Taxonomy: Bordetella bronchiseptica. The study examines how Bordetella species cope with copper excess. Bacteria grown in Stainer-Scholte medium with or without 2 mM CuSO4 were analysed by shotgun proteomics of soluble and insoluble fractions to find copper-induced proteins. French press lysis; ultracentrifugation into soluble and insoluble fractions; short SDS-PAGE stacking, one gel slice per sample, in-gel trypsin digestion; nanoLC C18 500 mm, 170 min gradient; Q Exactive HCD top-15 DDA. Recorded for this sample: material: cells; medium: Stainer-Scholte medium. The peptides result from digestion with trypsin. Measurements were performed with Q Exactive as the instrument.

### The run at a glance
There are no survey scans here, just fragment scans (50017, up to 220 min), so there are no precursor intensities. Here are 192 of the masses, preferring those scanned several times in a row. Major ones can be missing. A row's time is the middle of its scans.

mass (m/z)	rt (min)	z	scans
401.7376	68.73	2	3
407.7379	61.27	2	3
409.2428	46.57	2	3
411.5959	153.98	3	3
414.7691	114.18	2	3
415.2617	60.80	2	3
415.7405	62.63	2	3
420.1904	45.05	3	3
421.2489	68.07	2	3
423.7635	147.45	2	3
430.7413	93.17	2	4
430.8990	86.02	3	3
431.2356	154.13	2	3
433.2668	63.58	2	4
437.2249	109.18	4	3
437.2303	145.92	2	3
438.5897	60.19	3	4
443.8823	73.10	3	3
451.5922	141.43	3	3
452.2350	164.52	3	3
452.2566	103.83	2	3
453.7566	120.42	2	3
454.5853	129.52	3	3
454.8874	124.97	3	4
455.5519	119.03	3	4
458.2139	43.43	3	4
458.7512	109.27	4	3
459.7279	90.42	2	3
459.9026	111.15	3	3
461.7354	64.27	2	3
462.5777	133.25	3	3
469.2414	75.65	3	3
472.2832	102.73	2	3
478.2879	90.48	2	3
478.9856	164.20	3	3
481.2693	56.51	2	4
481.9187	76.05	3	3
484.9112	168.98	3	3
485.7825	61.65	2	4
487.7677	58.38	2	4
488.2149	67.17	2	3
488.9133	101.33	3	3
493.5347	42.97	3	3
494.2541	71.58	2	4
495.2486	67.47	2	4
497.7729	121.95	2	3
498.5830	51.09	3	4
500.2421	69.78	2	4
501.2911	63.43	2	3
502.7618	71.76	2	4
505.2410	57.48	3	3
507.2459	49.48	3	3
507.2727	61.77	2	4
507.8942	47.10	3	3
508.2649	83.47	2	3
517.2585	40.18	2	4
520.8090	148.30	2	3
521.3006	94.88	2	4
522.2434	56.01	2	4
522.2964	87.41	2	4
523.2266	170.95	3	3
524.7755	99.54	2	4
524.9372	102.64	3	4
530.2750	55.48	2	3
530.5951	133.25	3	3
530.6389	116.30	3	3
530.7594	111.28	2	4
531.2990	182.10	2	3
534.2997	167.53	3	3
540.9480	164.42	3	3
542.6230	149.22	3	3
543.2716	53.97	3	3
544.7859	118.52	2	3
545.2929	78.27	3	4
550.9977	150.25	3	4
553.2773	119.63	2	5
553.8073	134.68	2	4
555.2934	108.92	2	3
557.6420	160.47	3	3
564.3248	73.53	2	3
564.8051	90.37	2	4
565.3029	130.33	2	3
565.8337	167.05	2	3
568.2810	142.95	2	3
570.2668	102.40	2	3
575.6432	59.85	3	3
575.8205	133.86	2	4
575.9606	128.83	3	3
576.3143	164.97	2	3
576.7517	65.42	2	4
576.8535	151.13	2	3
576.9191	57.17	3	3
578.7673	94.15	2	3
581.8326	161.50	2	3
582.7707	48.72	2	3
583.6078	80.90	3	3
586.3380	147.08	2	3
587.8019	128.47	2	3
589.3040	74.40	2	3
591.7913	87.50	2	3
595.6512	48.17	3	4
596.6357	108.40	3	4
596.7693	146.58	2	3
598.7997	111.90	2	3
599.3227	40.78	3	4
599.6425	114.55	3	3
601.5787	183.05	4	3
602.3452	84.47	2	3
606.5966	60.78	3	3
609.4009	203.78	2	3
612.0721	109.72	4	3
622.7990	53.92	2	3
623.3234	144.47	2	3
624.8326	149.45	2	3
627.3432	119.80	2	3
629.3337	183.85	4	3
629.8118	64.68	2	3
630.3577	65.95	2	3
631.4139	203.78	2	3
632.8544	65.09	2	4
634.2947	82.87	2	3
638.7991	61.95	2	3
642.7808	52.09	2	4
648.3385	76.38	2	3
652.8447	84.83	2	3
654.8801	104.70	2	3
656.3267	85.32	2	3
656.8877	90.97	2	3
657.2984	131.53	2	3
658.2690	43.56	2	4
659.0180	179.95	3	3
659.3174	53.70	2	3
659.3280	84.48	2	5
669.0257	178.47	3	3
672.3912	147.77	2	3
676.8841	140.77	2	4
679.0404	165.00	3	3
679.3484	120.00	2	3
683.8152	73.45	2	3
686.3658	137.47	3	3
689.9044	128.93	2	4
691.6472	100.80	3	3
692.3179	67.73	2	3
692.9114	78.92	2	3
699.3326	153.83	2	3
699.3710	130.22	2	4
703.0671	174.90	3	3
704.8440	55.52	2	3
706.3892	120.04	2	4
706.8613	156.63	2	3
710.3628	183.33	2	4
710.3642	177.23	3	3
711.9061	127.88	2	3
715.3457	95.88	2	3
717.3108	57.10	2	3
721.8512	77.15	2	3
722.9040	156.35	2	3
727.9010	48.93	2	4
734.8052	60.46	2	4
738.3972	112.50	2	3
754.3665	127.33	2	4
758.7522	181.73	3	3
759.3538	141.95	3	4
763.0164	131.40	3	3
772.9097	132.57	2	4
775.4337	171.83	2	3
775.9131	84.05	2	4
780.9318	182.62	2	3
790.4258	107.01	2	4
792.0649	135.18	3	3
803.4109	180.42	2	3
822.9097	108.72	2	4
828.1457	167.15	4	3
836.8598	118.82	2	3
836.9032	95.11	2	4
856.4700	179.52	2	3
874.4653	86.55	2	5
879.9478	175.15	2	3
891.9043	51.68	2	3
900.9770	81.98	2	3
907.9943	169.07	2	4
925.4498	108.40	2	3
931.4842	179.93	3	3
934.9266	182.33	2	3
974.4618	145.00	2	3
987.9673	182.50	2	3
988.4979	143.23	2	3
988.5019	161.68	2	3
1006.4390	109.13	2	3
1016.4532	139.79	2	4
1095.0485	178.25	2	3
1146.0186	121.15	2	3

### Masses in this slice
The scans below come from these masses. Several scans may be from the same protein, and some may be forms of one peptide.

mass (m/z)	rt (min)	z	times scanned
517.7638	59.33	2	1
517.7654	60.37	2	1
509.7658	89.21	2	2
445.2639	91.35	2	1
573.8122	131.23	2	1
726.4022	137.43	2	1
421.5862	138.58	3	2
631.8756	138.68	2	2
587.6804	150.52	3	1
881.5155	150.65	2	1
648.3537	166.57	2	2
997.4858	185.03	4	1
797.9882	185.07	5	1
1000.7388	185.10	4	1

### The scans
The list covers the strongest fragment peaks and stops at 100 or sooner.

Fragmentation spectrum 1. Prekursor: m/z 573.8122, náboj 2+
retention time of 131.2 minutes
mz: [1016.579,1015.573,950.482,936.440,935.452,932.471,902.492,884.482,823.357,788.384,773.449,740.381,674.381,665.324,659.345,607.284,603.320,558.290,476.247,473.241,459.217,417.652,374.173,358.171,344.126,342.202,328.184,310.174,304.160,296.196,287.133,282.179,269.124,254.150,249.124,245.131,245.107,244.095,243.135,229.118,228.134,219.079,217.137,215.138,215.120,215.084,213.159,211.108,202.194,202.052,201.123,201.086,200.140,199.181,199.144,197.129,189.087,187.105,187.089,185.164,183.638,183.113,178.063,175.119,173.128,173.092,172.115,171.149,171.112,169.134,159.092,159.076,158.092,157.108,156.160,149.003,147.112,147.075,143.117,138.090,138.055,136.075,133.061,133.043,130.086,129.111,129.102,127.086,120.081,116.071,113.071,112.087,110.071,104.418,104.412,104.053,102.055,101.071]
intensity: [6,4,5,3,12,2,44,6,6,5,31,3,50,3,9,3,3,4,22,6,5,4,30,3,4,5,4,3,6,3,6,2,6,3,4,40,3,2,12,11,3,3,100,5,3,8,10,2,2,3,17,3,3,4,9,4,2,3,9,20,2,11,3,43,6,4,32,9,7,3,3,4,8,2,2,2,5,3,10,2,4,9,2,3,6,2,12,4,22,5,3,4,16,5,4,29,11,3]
Annotation:
175.12  y_1 +R
304.16  y_2 +E
476.25  y_4 +TA
674.38  y_6 +VV
773.45  y_7 +V
902.49  y_8 +E
1015.57  y_9 +L
245.13  b_2 +ML
374.17  b_3 +E
473.24  b_4 +V
157.11  y_1-18
158.09  y_1-17
287.13  y_2-17
358.17  y_3-17
459.22  y_4-17
558.29  y_5-17
884.48  y_8-18
217.14  a_2
171.15  internal VV-28
173.09  internal TA
173.13  internal VT-28
183.11  internal VT-18
199.14  internal VV
201.09  internal AE
201.12  internal VT
211.11  internal EV-18
215.14  internal LE-28
229.12  internal EV
243.14  internal LE
310.17  internal EVV-18
328.18  internal EVV
342.20  internal LEV
102.06  immonium E
104.05  immonium M
112.09  immonium R-17
Top hit: MLEVVVTAER, 99%
Source protein: Lon protease (lon_2, A0ABR4R9Y2)

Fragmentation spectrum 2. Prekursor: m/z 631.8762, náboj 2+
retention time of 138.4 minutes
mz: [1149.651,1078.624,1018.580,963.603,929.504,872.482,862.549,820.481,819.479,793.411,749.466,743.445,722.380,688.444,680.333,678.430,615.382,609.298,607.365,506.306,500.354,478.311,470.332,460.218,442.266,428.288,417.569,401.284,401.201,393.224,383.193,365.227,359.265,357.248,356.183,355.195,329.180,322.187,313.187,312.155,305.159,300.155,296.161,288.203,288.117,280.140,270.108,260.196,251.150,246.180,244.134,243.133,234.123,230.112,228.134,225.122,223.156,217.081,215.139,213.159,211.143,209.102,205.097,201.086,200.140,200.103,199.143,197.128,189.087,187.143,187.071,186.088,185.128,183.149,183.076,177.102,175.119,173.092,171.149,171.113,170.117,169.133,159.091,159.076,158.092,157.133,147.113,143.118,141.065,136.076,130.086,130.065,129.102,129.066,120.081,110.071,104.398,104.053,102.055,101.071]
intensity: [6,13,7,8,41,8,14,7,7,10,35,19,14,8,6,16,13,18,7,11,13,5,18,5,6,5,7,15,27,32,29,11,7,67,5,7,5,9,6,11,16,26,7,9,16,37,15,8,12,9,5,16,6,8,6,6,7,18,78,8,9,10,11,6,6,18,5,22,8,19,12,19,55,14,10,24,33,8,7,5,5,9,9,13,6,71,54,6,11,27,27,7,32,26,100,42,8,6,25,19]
Annotation:
147.11  y_1 +K
260.20  y_2 +L
357.25  y_3 +P
470.33  y_4 +L
678.43  y_6 +AH
749.47  y_7 +A
862.55  y_8 +I
963.60  y_9 +T
1078.62  y_10 +D
1149.65  y_11 +A
185.13  b_2 +LA
300.16  b_3 +D
401.20  b_4 +T
793.41  b_8
129.10  y_1-18
130.09  y_1-17
383.19  b_4-18
157.13  a_2
270.11  internal ADT-18
280.14  internal AAH
288.12  internal ADT
322.19  internal AHL
393.22  internal IAAH
110.07  immonium H
Top hit: LADTIAAHLPLK, 99%
Source protein: Lon protease (lon_2, A0ABR4R9Y2)

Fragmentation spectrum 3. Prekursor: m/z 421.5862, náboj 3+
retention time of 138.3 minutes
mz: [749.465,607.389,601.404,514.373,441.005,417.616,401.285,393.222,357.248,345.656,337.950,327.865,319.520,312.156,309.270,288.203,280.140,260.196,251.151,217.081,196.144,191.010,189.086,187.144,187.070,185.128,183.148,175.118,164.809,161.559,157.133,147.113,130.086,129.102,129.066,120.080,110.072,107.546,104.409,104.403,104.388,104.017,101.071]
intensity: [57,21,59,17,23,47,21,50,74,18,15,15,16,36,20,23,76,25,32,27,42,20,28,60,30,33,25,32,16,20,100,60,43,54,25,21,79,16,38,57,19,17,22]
The same neutral mass as scan 2, at another charge and at about the same time. Recurring here: scan 2's b_2, y_1, y_2, y_3 and y_7.
Annotation:
147.11  y_1 +K
260.20  y_2 +L
357.25  y_3 +P
607.39  y_5 +HL
749.47  y_7 +AA
185.13  b_2 +LA
129.10  y_1-18
130.09  y_1-17
157.13  a_2
280.14  internal AAH
393.22  internal IAAH
110.07  immonium H
Top hit: LADTIAAHLPLK, 99%
Source protein: Lon protease (lon_2, A0ABR4R9Y2)

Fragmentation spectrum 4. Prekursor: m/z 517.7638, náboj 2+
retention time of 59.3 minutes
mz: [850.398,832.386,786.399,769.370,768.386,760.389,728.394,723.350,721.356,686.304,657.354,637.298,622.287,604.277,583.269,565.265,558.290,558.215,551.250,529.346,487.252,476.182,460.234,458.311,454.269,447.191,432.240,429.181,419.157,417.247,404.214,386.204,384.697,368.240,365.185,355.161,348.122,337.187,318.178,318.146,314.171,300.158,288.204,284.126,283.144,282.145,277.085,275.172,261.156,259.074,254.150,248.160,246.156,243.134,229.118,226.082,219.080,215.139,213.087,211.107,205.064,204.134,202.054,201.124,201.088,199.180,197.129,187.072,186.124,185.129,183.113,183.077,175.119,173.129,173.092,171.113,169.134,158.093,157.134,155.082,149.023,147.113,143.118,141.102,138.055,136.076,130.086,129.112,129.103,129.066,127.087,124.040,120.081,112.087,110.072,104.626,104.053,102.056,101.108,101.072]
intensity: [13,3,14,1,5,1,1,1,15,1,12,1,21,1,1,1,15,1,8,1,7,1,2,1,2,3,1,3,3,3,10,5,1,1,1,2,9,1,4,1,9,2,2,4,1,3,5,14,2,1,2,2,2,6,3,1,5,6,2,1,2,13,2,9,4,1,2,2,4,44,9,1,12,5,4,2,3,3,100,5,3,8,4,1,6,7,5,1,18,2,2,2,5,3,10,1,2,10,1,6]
Annotation:
147.11  y_1 +K
204.13  y_2 +G
275.17  y_3 +A
404.21  y_4 +E
551.25  y_5 +M(+15.99)
622.29  y_6 +A
721.36  y_7 +V
850.40  y_8 +E
185.13  b_2 +AL
314.17  b_3 +E
129.10  y_1-18
130.09  y_1-17
186.12  y_2-18
386.20  y_4-18
487.25  y_5-64
558.29  y_6-64
604.28  y_6-18
657.35  y_7-64
786.40  y_8-64
832.39  y_8-18
157.13  a_2
101.07  internal AG-28
129.07  internal AG
143.12  internal VA-28
171.11  internal VA
173.09  internal EA-28
183.08  internal EA-18
201.09  internal EA
201.12  internal EV-28
211.11  internal EV-18
215.14  internal LE-28
219.08  internal AM(+15.99)
229.12  internal EV
243.13  internal LE
259.07  internal M(+15.99)E-18
277.09  internal M(+15.99)E
282.15  internal EVA-18
300.16  internal EVA
318.15  internal VAM(+15.99)
348.12  internal AM(+15.99)E
419.16  internal AM(+15.99)EA
447.19  internal EVAM(+15.99)
101.11  immonium K
102.06  immonium E
104.05  immonium M
Top hit: ALEVAM(+15.99)EAGK, 99%
Source protein: Lon protease (lon_2, A0ABR4R9Y2)

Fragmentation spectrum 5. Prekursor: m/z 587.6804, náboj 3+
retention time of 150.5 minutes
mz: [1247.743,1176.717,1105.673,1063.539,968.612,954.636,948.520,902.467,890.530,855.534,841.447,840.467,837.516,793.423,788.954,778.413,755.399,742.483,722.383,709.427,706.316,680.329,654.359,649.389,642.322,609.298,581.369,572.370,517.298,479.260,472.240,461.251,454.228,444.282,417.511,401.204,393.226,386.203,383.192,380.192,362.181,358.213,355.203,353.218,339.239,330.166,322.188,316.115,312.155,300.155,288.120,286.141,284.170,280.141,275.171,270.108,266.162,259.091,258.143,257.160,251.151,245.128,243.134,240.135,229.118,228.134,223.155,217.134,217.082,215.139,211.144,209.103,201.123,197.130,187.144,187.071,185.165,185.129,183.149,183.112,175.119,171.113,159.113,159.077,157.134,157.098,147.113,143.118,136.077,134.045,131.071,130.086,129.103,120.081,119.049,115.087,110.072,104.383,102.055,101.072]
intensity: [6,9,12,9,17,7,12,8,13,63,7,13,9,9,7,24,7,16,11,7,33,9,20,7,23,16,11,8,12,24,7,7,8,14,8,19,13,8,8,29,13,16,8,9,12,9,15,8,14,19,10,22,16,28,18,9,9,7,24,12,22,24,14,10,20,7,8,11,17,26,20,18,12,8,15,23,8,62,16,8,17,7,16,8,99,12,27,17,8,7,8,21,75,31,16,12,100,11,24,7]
Against scan 2, the neutral mass is about 498.28 Da heavier. Shared peaks include scan 2's b_2, b_3, b_4, b_8 and y_1. Moved by the same mass: scan 2's y_3 to 855.53 (y_7 here), y_4 to 968.61 (y_8 here), y_6 to 1176.72 (y_10 here), y_7 to 1247.74 (y_11 here).
Annotation:
147.11  y_1 +K
275.17  y_2 +Q
517.30  y_4 +LE
855.53  y_7 +PLK
968.61  y_8 +L
1105.67  y_9 +H
1176.72  y_10 +A
1247.74  y_11 +A
788.95  y_14^2+ +DTI
185.13  b_2 +LA
300.16  b_3 +D
401.20  b_4 +T
793.42  b_8
129.10  y_1-18
130.09  y_1-17
257.16  y_2-18
258.14  y_2-17
386.20  y_3-18
837.52  y_7-18
383.19  b_4-18
157.13  a_2
270.11  internal ADT-18
280.14  internal AAH
288.12  internal ADT
312.16  internal DTI-18
322.19  internal AHL
330.17  internal DTI
339.24  internal PLK
393.23  internal IAAH
581.37  internal PLKLE
709.43  internal PLKLEQ
101.07  immonium Q
102.06  immonium E
110.07  immonium H
Top hit: LADTIAAHLPLKLEQK, 99%
Source protein: Lon protease (lon_2, A0ABR4R9Y2)

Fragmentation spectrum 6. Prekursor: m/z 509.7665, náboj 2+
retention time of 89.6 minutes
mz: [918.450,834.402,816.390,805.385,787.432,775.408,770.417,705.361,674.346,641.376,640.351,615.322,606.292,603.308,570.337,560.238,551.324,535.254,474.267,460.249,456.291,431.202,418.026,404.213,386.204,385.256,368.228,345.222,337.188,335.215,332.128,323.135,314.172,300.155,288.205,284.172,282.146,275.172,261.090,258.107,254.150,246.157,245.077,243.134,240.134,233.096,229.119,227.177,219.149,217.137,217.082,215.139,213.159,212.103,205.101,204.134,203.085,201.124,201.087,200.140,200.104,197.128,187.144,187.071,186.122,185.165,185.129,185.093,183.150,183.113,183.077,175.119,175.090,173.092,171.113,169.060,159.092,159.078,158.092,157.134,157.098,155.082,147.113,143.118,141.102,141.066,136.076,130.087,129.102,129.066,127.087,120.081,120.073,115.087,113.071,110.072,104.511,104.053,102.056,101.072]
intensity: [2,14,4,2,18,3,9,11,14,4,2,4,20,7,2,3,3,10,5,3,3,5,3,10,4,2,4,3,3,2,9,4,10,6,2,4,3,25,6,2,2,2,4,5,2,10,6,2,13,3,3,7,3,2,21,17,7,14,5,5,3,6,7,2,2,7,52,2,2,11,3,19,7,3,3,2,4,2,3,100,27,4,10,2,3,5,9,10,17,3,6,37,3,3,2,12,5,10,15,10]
Relative to scan 4, this peptide measures about 15.99 Da lighter. Recurring here: that scan's b_2, b_3, y_1, y_2, y_3 and y_4. Moved by the same mass: scan 4's y_5 to 535.25, y_6 to 606.29, y_7 to 705.36, y_8 to 834.40.
Annotation:
147.11  y_1 +K
204.13  y_2 +G
275.17  y_3 +A
404.21  y_4 +E
535.25  y_5 +M
606.29  y_6 +A
705.36  y_7 +V
834.40  y_8 +E
185.13  b_2 +AL
314.17  b_3 +E
615.32  b_6 +VAM
129.10  y_1-18
130.09  y_1-17
186.12  y_2-18
386.20  y_4-18
816.39  y_8-18
157.13  a_2
258.11  internal EAG
282.15  internal EVA-18
300.16  internal EVA
332.13  internal AME
102.06  immonium E
104.05  immonium M
Top hit: ALEVAMEAGK, 99%
Source protein: Lon protease (lon_2, A0ABR4R9Y2)
Likely co-fragmented peptide: FVEANAPLR, charge 2, m/z 508.78; its peaks: y_1 175.12, y_2 288.21, y_3 385.26, y_4 456.29, y_5 570.34, y_6 641.38, y_7 770.42

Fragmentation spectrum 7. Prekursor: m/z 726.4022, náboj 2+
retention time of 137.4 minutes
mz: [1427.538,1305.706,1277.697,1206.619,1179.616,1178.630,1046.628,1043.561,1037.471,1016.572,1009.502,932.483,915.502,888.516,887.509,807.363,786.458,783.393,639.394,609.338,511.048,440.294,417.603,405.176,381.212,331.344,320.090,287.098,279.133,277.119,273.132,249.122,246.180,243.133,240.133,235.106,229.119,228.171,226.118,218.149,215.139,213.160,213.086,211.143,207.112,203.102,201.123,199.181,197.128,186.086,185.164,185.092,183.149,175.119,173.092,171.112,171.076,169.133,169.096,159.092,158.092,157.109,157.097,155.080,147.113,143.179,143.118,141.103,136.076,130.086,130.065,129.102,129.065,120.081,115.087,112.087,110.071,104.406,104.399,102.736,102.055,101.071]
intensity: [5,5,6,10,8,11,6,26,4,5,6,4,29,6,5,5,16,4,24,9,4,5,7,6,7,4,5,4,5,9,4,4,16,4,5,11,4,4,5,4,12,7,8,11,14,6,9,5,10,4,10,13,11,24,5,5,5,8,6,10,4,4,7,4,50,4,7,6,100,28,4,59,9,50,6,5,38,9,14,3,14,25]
Annotation:
147.11  y_1 +K
246.18  y_2 +V
440.29  b_4
639.39  b_6 +AQ
786.46  b_7 +F
915.50  b_8 +E
1043.56  b_9 +Q
1206.62  b_10 +Y
1305.71  b_11 +V
129.10  y_1-18
130.09  y_1-17
228.17  y_2-18
1277.70  y_11-18
887.51  a_8
1178.63  a_10
405.18  internal QFE
101.07  immonium Q
102.06  immonium E
112.09  immonium R-17
120.08  immonium F
136.08  immonium Y
Top hit: RAIVAQFEQYVK, 99%
Source protein: Lon protease (lon_2, A0ABR4R9Y2)

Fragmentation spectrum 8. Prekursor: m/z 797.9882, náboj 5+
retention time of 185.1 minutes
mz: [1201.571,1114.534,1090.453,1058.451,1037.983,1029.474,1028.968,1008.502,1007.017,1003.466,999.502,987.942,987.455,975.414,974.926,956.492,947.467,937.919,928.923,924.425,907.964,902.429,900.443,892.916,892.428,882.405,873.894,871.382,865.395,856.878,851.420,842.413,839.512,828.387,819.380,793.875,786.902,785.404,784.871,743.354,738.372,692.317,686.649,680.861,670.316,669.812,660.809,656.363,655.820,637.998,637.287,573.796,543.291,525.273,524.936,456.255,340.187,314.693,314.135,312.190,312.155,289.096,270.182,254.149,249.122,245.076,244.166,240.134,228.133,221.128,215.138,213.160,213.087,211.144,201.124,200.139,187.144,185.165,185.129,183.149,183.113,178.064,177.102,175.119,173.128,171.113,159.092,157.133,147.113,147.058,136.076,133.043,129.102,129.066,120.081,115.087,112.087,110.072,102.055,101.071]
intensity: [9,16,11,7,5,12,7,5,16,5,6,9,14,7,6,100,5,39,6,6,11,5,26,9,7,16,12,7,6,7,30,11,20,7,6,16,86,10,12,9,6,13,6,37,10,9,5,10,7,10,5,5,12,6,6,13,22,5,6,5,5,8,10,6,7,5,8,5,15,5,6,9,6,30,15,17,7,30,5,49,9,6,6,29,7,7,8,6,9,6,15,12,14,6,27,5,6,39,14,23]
Annotation:
175.12  y_1 +R
573.80  y_10^2+
680.86  y_12^2+ +TL
738.37  y_13^2+ +D
786.90  y_14^2+ +P
524.94  y_14^3+
851.42  y_15^2+ +E
907.96  y_16^2+ +I
956.49  y_17^2+ +P
638.00  y_17^3+
1007.02  y_18^2+ +T
456.26  b_4
543.29  b_5 +S
656.36  b_6 +I
785.40  b_7 +E
900.44  b_8 +D
999.50  b_9 +V
1114.53  b_10 +D
1201.57  b_11 +S
669.81  b_12^2+ +H
743.35  b_13^2+ +F
793.88  b_14^2+ +T
873.89  b_15^2+ +C(+57.02)
937.92  b_16^2+ +Q
987.46  b_17^2+ +V
1037.98  b_18^2+ +T
692.32  b_18^3+
842.41  y_15-18^2+
525.27  b_5-18
660.81  b_12-18^2+
784.87  b_14-18^2+
928.92  b_16-18^2+
1028.97  b_18-18^2+
1029.47  b_18-17^2+
157.13  internal AL-28
173.13  internal SI-28
183.11  internal SI-18
183.15  internal PI-28
185.13  internal AL
187.14  internal TL-28
200.14  internal QV-28
201.12  internal SI
211.14  internal PI
213.09  internal PD
215.14  internal TL
221.13  internal FT-28
228.13  internal QV
245.08  internal ED
249.12  internal FT
289.10  internal C(+57.02)Q
312.19  internal TPI
314.14  internal PDT
340.19  internal PIE
101.07  immonium Q
102.06  immonium E
110.07  immonium H
112.09  immonium R-17
120.08  immonium F
133.04  immonium C(cam)
670.32  b_12^2+ isotope
Top hit: ARIDSIEDVDSHFTC(+57.02)QVTPIEPDTLQGSETEALRR, 99%
Source protein: Lon protease (lon_2, A0ABR4R9Y2)

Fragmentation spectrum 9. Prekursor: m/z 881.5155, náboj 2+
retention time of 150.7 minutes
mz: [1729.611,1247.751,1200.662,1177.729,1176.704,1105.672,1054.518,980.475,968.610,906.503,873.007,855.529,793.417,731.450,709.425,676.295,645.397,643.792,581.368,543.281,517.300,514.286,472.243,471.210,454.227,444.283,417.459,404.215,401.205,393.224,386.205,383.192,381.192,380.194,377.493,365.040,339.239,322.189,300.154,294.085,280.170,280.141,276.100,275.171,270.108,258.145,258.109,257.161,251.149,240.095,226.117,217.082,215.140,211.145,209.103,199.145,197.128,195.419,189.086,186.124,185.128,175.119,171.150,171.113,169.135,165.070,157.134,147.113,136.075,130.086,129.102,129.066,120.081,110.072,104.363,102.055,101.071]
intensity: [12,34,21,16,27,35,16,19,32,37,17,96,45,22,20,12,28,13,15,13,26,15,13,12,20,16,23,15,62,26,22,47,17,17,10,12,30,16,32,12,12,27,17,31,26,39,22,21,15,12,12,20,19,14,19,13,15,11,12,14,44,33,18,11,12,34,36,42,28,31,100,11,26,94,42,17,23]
Annotation:
147.11  y_1 +K
275.17  y_2 +Q
404.22  y_3 +E
517.30  y_4 +L
645.40  y_5 +K
855.53  y_7 +PL
968.61  y_8 +L
1105.67  y_9 +H
1176.70  y_10 +A
1247.75  y_11 +A
731.45  y_13^2+ +TI
185.13  b_2 +LA
300.15  b_3 +D
401.21  b_4 +T
514.29  b_5 +I
793.42  b_8 +AAH
906.50  b_9 +L
129.10  y_1-18
130.09  y_1-17
257.16  y_2-18
258.15  y_2-17
386.21  y_3-18
383.19  b_4-18
157.13  a_2
189.09  internal DT-28
197.13  internal TI-18
209.10  internal AH
211.15  internal LP
215.14  internal TI
217.08  internal DT
251.15  internal HL
258.11  internal EQ
280.14  internal AAH
322.19  internal AHL
339.24  internal PLK
393.22  internal IAAH
581.37  internal PLKLE
709.43  internal PLKLEQ
101.07  immonium Q
102.06  immonium E
110.07  immonium H
Top hit: LADTIAAHLPLKLEQK at M+1, 99%
Source protein: Lon protease (lon_2, A0ABR4R9Y2)

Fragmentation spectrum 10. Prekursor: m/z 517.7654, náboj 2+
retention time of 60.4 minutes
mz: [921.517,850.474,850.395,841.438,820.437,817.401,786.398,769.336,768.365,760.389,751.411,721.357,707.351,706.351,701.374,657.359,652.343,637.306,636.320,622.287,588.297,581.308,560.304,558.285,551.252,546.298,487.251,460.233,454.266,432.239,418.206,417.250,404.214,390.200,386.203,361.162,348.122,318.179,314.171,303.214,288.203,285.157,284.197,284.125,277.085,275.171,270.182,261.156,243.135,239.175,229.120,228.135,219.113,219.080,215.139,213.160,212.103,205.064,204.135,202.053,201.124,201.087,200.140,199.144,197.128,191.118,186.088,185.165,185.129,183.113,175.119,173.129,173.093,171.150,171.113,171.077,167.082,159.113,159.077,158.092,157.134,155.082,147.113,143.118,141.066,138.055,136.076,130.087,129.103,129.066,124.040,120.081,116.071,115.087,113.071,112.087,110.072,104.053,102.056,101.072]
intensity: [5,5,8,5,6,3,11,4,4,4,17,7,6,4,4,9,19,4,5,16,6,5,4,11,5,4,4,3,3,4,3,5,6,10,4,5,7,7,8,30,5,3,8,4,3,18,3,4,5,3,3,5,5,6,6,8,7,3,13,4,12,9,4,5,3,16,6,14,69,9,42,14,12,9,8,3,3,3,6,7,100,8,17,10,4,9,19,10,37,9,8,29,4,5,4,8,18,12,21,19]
The same precursor as scan 4. The peaks in common include scan 4's y_1, y_2, y_3, y_4, y_5, y_6, y_7 and y_8.
Annotation:
147.11  y_1 +K
204.14  y_2 +G
275.17  y_3 +A
404.21  y_4 +E
551.25  y_5 +M(+15.99)
622.29  y_6 +A
721.36  y_7 +V
850.40  y_8 +E
185.13  b_2 +AL
314.17  b_3 +E
129.10  y_1-18
130.09  y_1-17
386.20  y_4-18
487.25  y_5-64
558.29  y_6-64
657.36  y_7-64
786.40  y_8-64
157.13  a_2
348.12  internal AM(+15.99)E
102.06  immonium E
104.05  immonium M
Top hit: ALEVAM(+15.99)EAGK, 99%
Source protein: Lon protease (lon_2, A0ABR4R9Y2)
Likely co-fragmented peptide: IAVVAYDKR, charge 2, m/z 517.80; its peaks: y_1 175.12, b_3 284.20, y_2 303.21, y_4 581.31, y_5 652.34, y_6 751.41, y_7 850.47, y_8 921.52

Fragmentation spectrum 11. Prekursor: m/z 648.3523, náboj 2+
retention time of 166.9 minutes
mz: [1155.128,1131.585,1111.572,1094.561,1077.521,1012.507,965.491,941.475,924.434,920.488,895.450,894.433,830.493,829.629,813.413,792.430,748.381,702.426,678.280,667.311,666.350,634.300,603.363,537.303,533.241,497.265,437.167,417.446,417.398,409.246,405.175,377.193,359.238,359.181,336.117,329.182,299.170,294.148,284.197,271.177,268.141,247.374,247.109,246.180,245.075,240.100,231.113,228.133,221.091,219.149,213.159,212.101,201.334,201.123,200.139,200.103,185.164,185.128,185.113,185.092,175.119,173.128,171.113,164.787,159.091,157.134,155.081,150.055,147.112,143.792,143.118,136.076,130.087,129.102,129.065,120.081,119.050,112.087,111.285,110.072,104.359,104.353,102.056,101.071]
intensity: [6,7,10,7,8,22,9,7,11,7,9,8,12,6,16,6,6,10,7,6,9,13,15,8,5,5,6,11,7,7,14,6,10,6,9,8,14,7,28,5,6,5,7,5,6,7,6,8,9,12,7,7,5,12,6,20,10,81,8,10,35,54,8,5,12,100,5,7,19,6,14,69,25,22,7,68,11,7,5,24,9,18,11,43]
Relative to scan 7, the neutral mass is about 156.10 Da lighter. Recurring here: that scan's y_1 and y_2. Moved by the same mass: scan 7's b_4 to 284.20 (b_3 here).
Annotation:
147.11  y_1 +K
246.18  y_2 +V
409.25  y_3 +Y
537.30  y_4 +Q
666.35  y_5 +E
813.41  y_6 +F
941.48  y_7 +Q
1012.51  y_8 +A
1111.57  y_9 +V
185.13  b_2 +AI
284.20  b_3 +V
129.10  y_1-18
130.09  y_1-17
1094.56  y_9-17
1131.59  b_10-18
157.13  a_2
143.12  internal VA-28
171.11  internal VA
185.16  internal IV-28
200.10  internal AQ
213.16  internal IV
299.17  internal VAQ
405.18  internal QFE
101.07  immonium Q
102.06  immonium E
120.08  immonium F
136.08  immonium Y
Top hit: AIVAQFEQYVK, 99%
Source protein: Lon protease (lon_2, A0ABR4R9Y2)
Likely co-fragmented peptide: TVQAFIC(+57.02)DAIR, charge 2, m/z 647.33; its peaks: y_1 175.12, b_2 201.12, b_3 329.18, y_3 359.24, y_5 634.30, y_8 965.49

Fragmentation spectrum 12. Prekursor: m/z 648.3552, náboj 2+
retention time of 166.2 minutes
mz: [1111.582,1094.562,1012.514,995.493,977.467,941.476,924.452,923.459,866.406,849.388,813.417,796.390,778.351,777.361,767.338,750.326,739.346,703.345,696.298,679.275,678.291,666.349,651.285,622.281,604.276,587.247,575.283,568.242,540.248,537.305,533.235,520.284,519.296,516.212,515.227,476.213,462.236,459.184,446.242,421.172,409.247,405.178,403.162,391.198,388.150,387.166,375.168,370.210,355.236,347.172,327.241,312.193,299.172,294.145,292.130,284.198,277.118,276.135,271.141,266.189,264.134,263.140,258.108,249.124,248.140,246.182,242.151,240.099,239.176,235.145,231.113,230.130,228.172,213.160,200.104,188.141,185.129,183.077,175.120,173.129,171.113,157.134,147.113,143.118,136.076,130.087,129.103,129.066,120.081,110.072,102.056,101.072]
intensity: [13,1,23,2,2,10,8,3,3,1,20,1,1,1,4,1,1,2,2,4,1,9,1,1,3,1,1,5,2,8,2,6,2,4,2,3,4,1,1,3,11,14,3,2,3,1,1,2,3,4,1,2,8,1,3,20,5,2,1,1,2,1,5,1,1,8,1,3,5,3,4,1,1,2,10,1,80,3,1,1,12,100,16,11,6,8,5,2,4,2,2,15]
The same precursor as scan 11. The peaks in common include scan 11's y_2, y_3, y_4, y_5, y_6, y_7, y_8 and y_9.
Annotation:
147.11  y_1 +K
246.18  y_2 +V
409.25  y_3 +Y
537.31  y_4 +Q
666.35  y_5 +E
813.42  y_6 +F
941.48  y_7 +Q
1012.51  y_8 +A
1111.58  y_9 +V
185.13  b_2 +AI
284.20  b_3 +V
355.24  b_4 +A
129.10  y_1-18
130.09  y_1-17
228.17  y_2-18
519.30  y_4-18
520.28  y_4-17
796.39  y_6-17
923.46  y_7-18
924.45  y_7-17
462.24  y_7-18^2+
995.49  y_8-17
1094.56  y_9-17
266.19  b_3-18
157.13  a_2
327.24  a_4
143.12  internal VA-28
171.11  internal VA
200.10  internal AQ
213.16  internal IV
235.15  internal YV-28
240.10  internal EQ-18
248.14  internal QF-28
249.12  internal FE-28
258.11  internal EQ
263.14  internal YV
264.13  internal QY-28
276.14  internal QF
277.12  internal FE
292.13  internal QY
299.17  internal VAQ
347.17  internal AQF
387.17  internal QFE-18
391.20  internal QYV
403.16  internal EQY-18
405.18  internal QFE
421.17  internal EQY
446.24  internal VAQF
476.21  internal AQFE
533.24  internal QFEQ
568.24  internal FEQY
101.07  immonium Q
102.06  immonium E
120.08  immonium F
136.08  immonium Y
Top hit: AIVAQFEQYVK, 99%
Source protein: Lon protease (lon_2, A0ABR4R9Y2)

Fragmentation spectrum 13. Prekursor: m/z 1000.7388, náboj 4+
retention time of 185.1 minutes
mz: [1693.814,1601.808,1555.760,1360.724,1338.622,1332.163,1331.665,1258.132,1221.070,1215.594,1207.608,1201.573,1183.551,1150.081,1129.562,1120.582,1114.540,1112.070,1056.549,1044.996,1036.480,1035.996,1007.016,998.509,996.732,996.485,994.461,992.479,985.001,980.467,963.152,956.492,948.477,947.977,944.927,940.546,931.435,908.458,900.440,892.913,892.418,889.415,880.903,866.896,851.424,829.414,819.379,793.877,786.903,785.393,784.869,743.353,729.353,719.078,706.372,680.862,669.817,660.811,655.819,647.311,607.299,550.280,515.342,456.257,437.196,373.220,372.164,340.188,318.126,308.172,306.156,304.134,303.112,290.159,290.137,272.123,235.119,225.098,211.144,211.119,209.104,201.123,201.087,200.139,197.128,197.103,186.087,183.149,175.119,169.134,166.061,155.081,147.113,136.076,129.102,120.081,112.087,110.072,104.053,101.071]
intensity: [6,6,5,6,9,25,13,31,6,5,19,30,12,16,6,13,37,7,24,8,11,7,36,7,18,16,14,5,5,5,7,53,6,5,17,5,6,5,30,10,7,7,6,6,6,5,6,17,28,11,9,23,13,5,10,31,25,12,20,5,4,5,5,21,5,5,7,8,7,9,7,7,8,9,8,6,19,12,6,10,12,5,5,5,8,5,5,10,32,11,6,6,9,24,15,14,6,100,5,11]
Against scan 8, this peptide measures about 14.02 Da heavier. Shared peaks include scan 8's b_13^2+, b_14^2+, y_1, y_12^2+, y_14^2+, y_15^2+, y_17^2+ and y_18^2+. Moved by the same mass, divided by the ion's charge: scan 8's b_15^2+ to 880.90, b_16^2+ to 944.93, b_17^2+ to 994.46, b_18^2+ to 1045.00.
Annotation:
175.12  y_1 +R
515.34  y_4 +ALR
373.22  y_6^2+ +TE
1360.72  y_12
680.86  y_12^2+
786.90  y_14^2+ +PD
851.42  y_15^2+ +E
956.49  y_17^2+ +PI
1007.02  y_18^2+ +T
1056.55  y_19^2+ +V
1120.58  y_20^2+ +Q
1207.61  y_21^2+ +C(+71.04)
1258.13  y_22^2+ +T
1331.67  y_23^2+ +F
456.26  b_4
900.44  b_8
1114.54  b_10 +VD
1201.57  b_11 +S
1338.62  b_12 +H
669.82  b_12^2+
743.35  b_13^2+ +F
793.88  b_14^2+ +T
880.90  b_15^2+ +C(+71.04)
944.93  b_16^2+ +Q
994.46  b_17^2+ +V
1045.00  b_18^2+ +T
729.35  b_19^3+ +P
1129.56  y_10-17
1555.76  y_14-17
947.98  y_17-17^2+
998.51  y_18-17^2+
1112.07  y_20-17^2+
211.12  b_2-17
1183.55  b_11-18
660.81  b_12-18^2+
784.87  b_14-18^2+
1036.48  b_18-17^2+
996.49  prec-17^4+
183.15  internal PI-28
186.09  internal QG
197.10  internal SH-28
201.09  internal EA
201.12  internal SI
211.14  internal PI
225.10  internal SH
303.11  internal C(+71.04)Q
340.19  internal PIE
372.16  internal SHF
101.07  immonium Q
110.07  immonium H
112.09  immonium R-17
120.08  immonium F
948.48  y_17-17^2+ isotope
996.73  prec-17^4+ isotope
1332.16  y_23^2+ isotope
Top hit: ARIDSIEDVDSHFTC(+71.04)QVTPIEPDTLQGSETEALRR, 90%
Source protein: Lon protease (lon_2, A0ABR4R9Y2)

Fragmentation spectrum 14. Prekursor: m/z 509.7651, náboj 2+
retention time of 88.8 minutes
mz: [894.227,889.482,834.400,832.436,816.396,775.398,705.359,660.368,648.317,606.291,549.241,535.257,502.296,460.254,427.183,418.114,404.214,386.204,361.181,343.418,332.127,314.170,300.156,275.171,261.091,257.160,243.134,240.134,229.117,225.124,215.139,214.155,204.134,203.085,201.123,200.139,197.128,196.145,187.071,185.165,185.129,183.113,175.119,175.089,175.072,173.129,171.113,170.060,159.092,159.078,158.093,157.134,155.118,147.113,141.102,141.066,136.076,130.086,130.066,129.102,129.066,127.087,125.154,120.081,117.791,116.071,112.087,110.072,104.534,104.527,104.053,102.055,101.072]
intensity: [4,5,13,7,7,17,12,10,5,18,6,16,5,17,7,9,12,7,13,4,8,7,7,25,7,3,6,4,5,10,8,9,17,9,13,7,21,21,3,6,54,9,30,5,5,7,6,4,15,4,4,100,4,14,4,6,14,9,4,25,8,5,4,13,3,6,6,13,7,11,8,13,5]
The same precursor as scan 6. Recurring here: scan 6's y_1, y_2, y_3, y_4, y_5, y_6, y_7 and y_8.
Annotation:
147.11  y_1 +K
204.13  y_2 +G
275.17  y_3 +A
404.21  y_4 +E
535.26  y_5 +M
606.29  y_6 +A
705.36  y_7 +V
834.40  y_8 +E
185.13  b_2 +AL
314.17  b_3 +E
129.10  y_1-18
130.09  y_1-17
257.16  y_3-18
386.20  y_4-18
816.40  y_8-18
157.13  a_2
300.16  internal EVA
332.13  internal AME
102.06  immonium E
104.05  immonium M
Top hit: ALEVAMEAGK, 99%
Source protein: Lon protease (lon_2, A0ABR4R9Y2)

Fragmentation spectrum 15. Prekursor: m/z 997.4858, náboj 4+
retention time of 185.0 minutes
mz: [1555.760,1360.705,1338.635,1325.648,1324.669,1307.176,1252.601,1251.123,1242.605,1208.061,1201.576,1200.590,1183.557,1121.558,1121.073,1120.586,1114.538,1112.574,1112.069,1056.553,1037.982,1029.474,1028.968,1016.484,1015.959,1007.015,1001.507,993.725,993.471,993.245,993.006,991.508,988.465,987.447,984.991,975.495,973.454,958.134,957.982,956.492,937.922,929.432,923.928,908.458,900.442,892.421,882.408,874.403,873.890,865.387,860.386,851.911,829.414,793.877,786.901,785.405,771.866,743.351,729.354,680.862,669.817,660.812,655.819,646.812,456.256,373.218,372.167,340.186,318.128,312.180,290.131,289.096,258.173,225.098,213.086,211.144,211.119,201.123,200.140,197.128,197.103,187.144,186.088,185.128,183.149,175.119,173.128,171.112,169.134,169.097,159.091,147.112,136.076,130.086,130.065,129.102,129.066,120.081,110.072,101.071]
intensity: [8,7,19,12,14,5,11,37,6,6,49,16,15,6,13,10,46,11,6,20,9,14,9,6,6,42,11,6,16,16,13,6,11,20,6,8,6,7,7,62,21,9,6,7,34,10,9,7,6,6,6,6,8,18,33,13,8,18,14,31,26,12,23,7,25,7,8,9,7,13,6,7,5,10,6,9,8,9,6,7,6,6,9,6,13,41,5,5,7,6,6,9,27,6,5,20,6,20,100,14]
Annotation:
175.12  y_1 +R
258.17  y_4^2+ +ALR
373.22  y_6^2+ +TE
340.19  y_9^3+ +GSE
1360.71  y_12 +TLQ
680.86  y_12^2+
786.90  y_14^2+ +PD
956.49  y_17^2+ +PIE
1007.02  y_18^2+ +T
1056.55  y_19^2+ +V
1120.59  y_20^2+ +Q
1200.59  y_21^2+ +C(+57.02)
1251.12  y_22^2+ +T
1324.67  y_23^2+ +F
958.13  y_25^3+ +SH
456.26  b_4
785.41  b_7 +SIE
900.44  b_8 +D
1114.54  b_10 +VD
1201.58  b_11 +S
1338.64  b_12 +H
669.82  b_12^2+
743.35  b_13^2+ +F
793.88  b_14^2+ +T
873.89  b_15^2+ +C(+57.02)
937.92  b_16^2+ +Q
987.45  b_17^2+ +V
1037.98  b_18^2+ +T
1001.51  y_9-17
1555.76  y_14-17
1112.07  y_20-17^2+
1242.61  y_22-17^2+
211.12  b_2-17
1183.56  b_11-18
660.81  b_12-18^2+
865.39  b_15-17^2+
1028.97  b_18-18^2+
1029.47  b_18-17^2+
173.13  internal SI-28
183.15  internal PI-28
185.13  internal AL
186.09  internal QG
197.10  internal SH-28
201.12  internal SI
211.14  internal PI
213.09  internal PD
225.10  internal SH
289.10  internal C(+57.02)Q
318.13  internal SET
372.17  internal SHF
101.07  immonium Q
110.07  immonium H
120.08  immonium F
1112.57  y_20-17^2+ isotope
Top hit: ARIDSIEDVDSHFTC(+57.02)QVTPIEPDTLQGSETEALRR at M+1, 99%
Source protein: Lon protease (lon_2, A0ABR4R9Y2)

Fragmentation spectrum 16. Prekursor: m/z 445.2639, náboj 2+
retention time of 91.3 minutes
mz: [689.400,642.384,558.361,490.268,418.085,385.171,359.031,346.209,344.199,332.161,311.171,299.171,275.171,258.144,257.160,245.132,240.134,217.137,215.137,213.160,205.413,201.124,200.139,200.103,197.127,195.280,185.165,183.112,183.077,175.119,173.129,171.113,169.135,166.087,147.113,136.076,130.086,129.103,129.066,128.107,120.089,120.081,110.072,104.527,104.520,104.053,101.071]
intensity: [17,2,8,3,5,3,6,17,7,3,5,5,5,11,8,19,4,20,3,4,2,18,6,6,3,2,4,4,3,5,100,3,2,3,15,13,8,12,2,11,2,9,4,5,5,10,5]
Annotation:
147.11  y_1 +K
275.17  y_2 +Q
346.21  y_3 +A
558.36  y_5 +LV
689.40  y_6 +M
201.12  b_2 +SI
332.16  b_3 +M
129.10  y_1-18
130.09  y_1-17
257.16  y_2-18
258.14  y_2-17
183.11  b_2-18
173.13  a_2
171.11  internal VA
185.17  internal LV-28
200.10  internal AQ
213.16  internal LV
217.14  internal IM-28
245.13  internal IM
299.17  internal VAQ
344.20  internal MLV
101.07  immonium Q
104.05  immonium M
Top hit: SIMLVAQK, 99%
Source protein: Lon protease (lon_2, A0ABR4R9Y2)

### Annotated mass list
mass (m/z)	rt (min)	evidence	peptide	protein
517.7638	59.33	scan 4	ALEVAM(+15.99)EAGK	Lon protease (A0ABR4R9Y2)
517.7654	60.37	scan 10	ALEVAM(+15.99)EAGK	Lon protease (A0ABR4R9Y2)
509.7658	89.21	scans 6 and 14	ALEVAMEAGK	Lon protease (A0ABR4R9Y2)
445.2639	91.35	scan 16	SIMLVAQK	Lon protease (A0ABR4R9Y2)
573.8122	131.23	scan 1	MLEVVVTAER	Lon protease (A0ABR4R9Y2)
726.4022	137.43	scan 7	RAIVAQFEQYVK	Lon protease (A0ABR4R9Y2)
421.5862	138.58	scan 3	LADTIAAHLPLK	Lon protease (A0ABR4R9Y2)
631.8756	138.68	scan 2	LADTIAAHLPLK	Lon protease (A0ABR4R9Y2)
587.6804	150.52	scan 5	LADTIAAHLPLKLEQK	Lon protease (A0ABR4R9Y2)
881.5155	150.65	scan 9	LADTIAAHLPLKLEQK at M+1	Lon protease (A0ABR4R9Y2)
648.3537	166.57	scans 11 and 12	AIVAQFEQYVK	Lon protease (A0ABR4R9Y2)
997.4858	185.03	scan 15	ARIDSIEDVDSHFTC(+57.02)QVTPIEPDTLQGSETEALRR at M+1	Lon protease (A0ABR4R9Y2)
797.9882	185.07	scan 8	ARIDSIEDVDSHFTC(+57.02)QVTPIEPDTLQGSETEALRR	Lon protease (A0ABR4R9Y2)
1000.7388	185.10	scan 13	ARIDSIEDVDSHFTC(+71.04)QVTPIEPDTLQGSETEALRR	Lon protease (A0ABR4R9Y2)

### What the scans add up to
- Scans 1, 2, 3, 4, 5, 6, 7, 8, 9, 10, 11, 12, 13, 14, 15 and 16: 8 peptides of Lon protease (lon_2, A0ABR4R9Y2). These scans cover residues 42-59, 101-146, 168-183 and 186-195 of its 817 residues.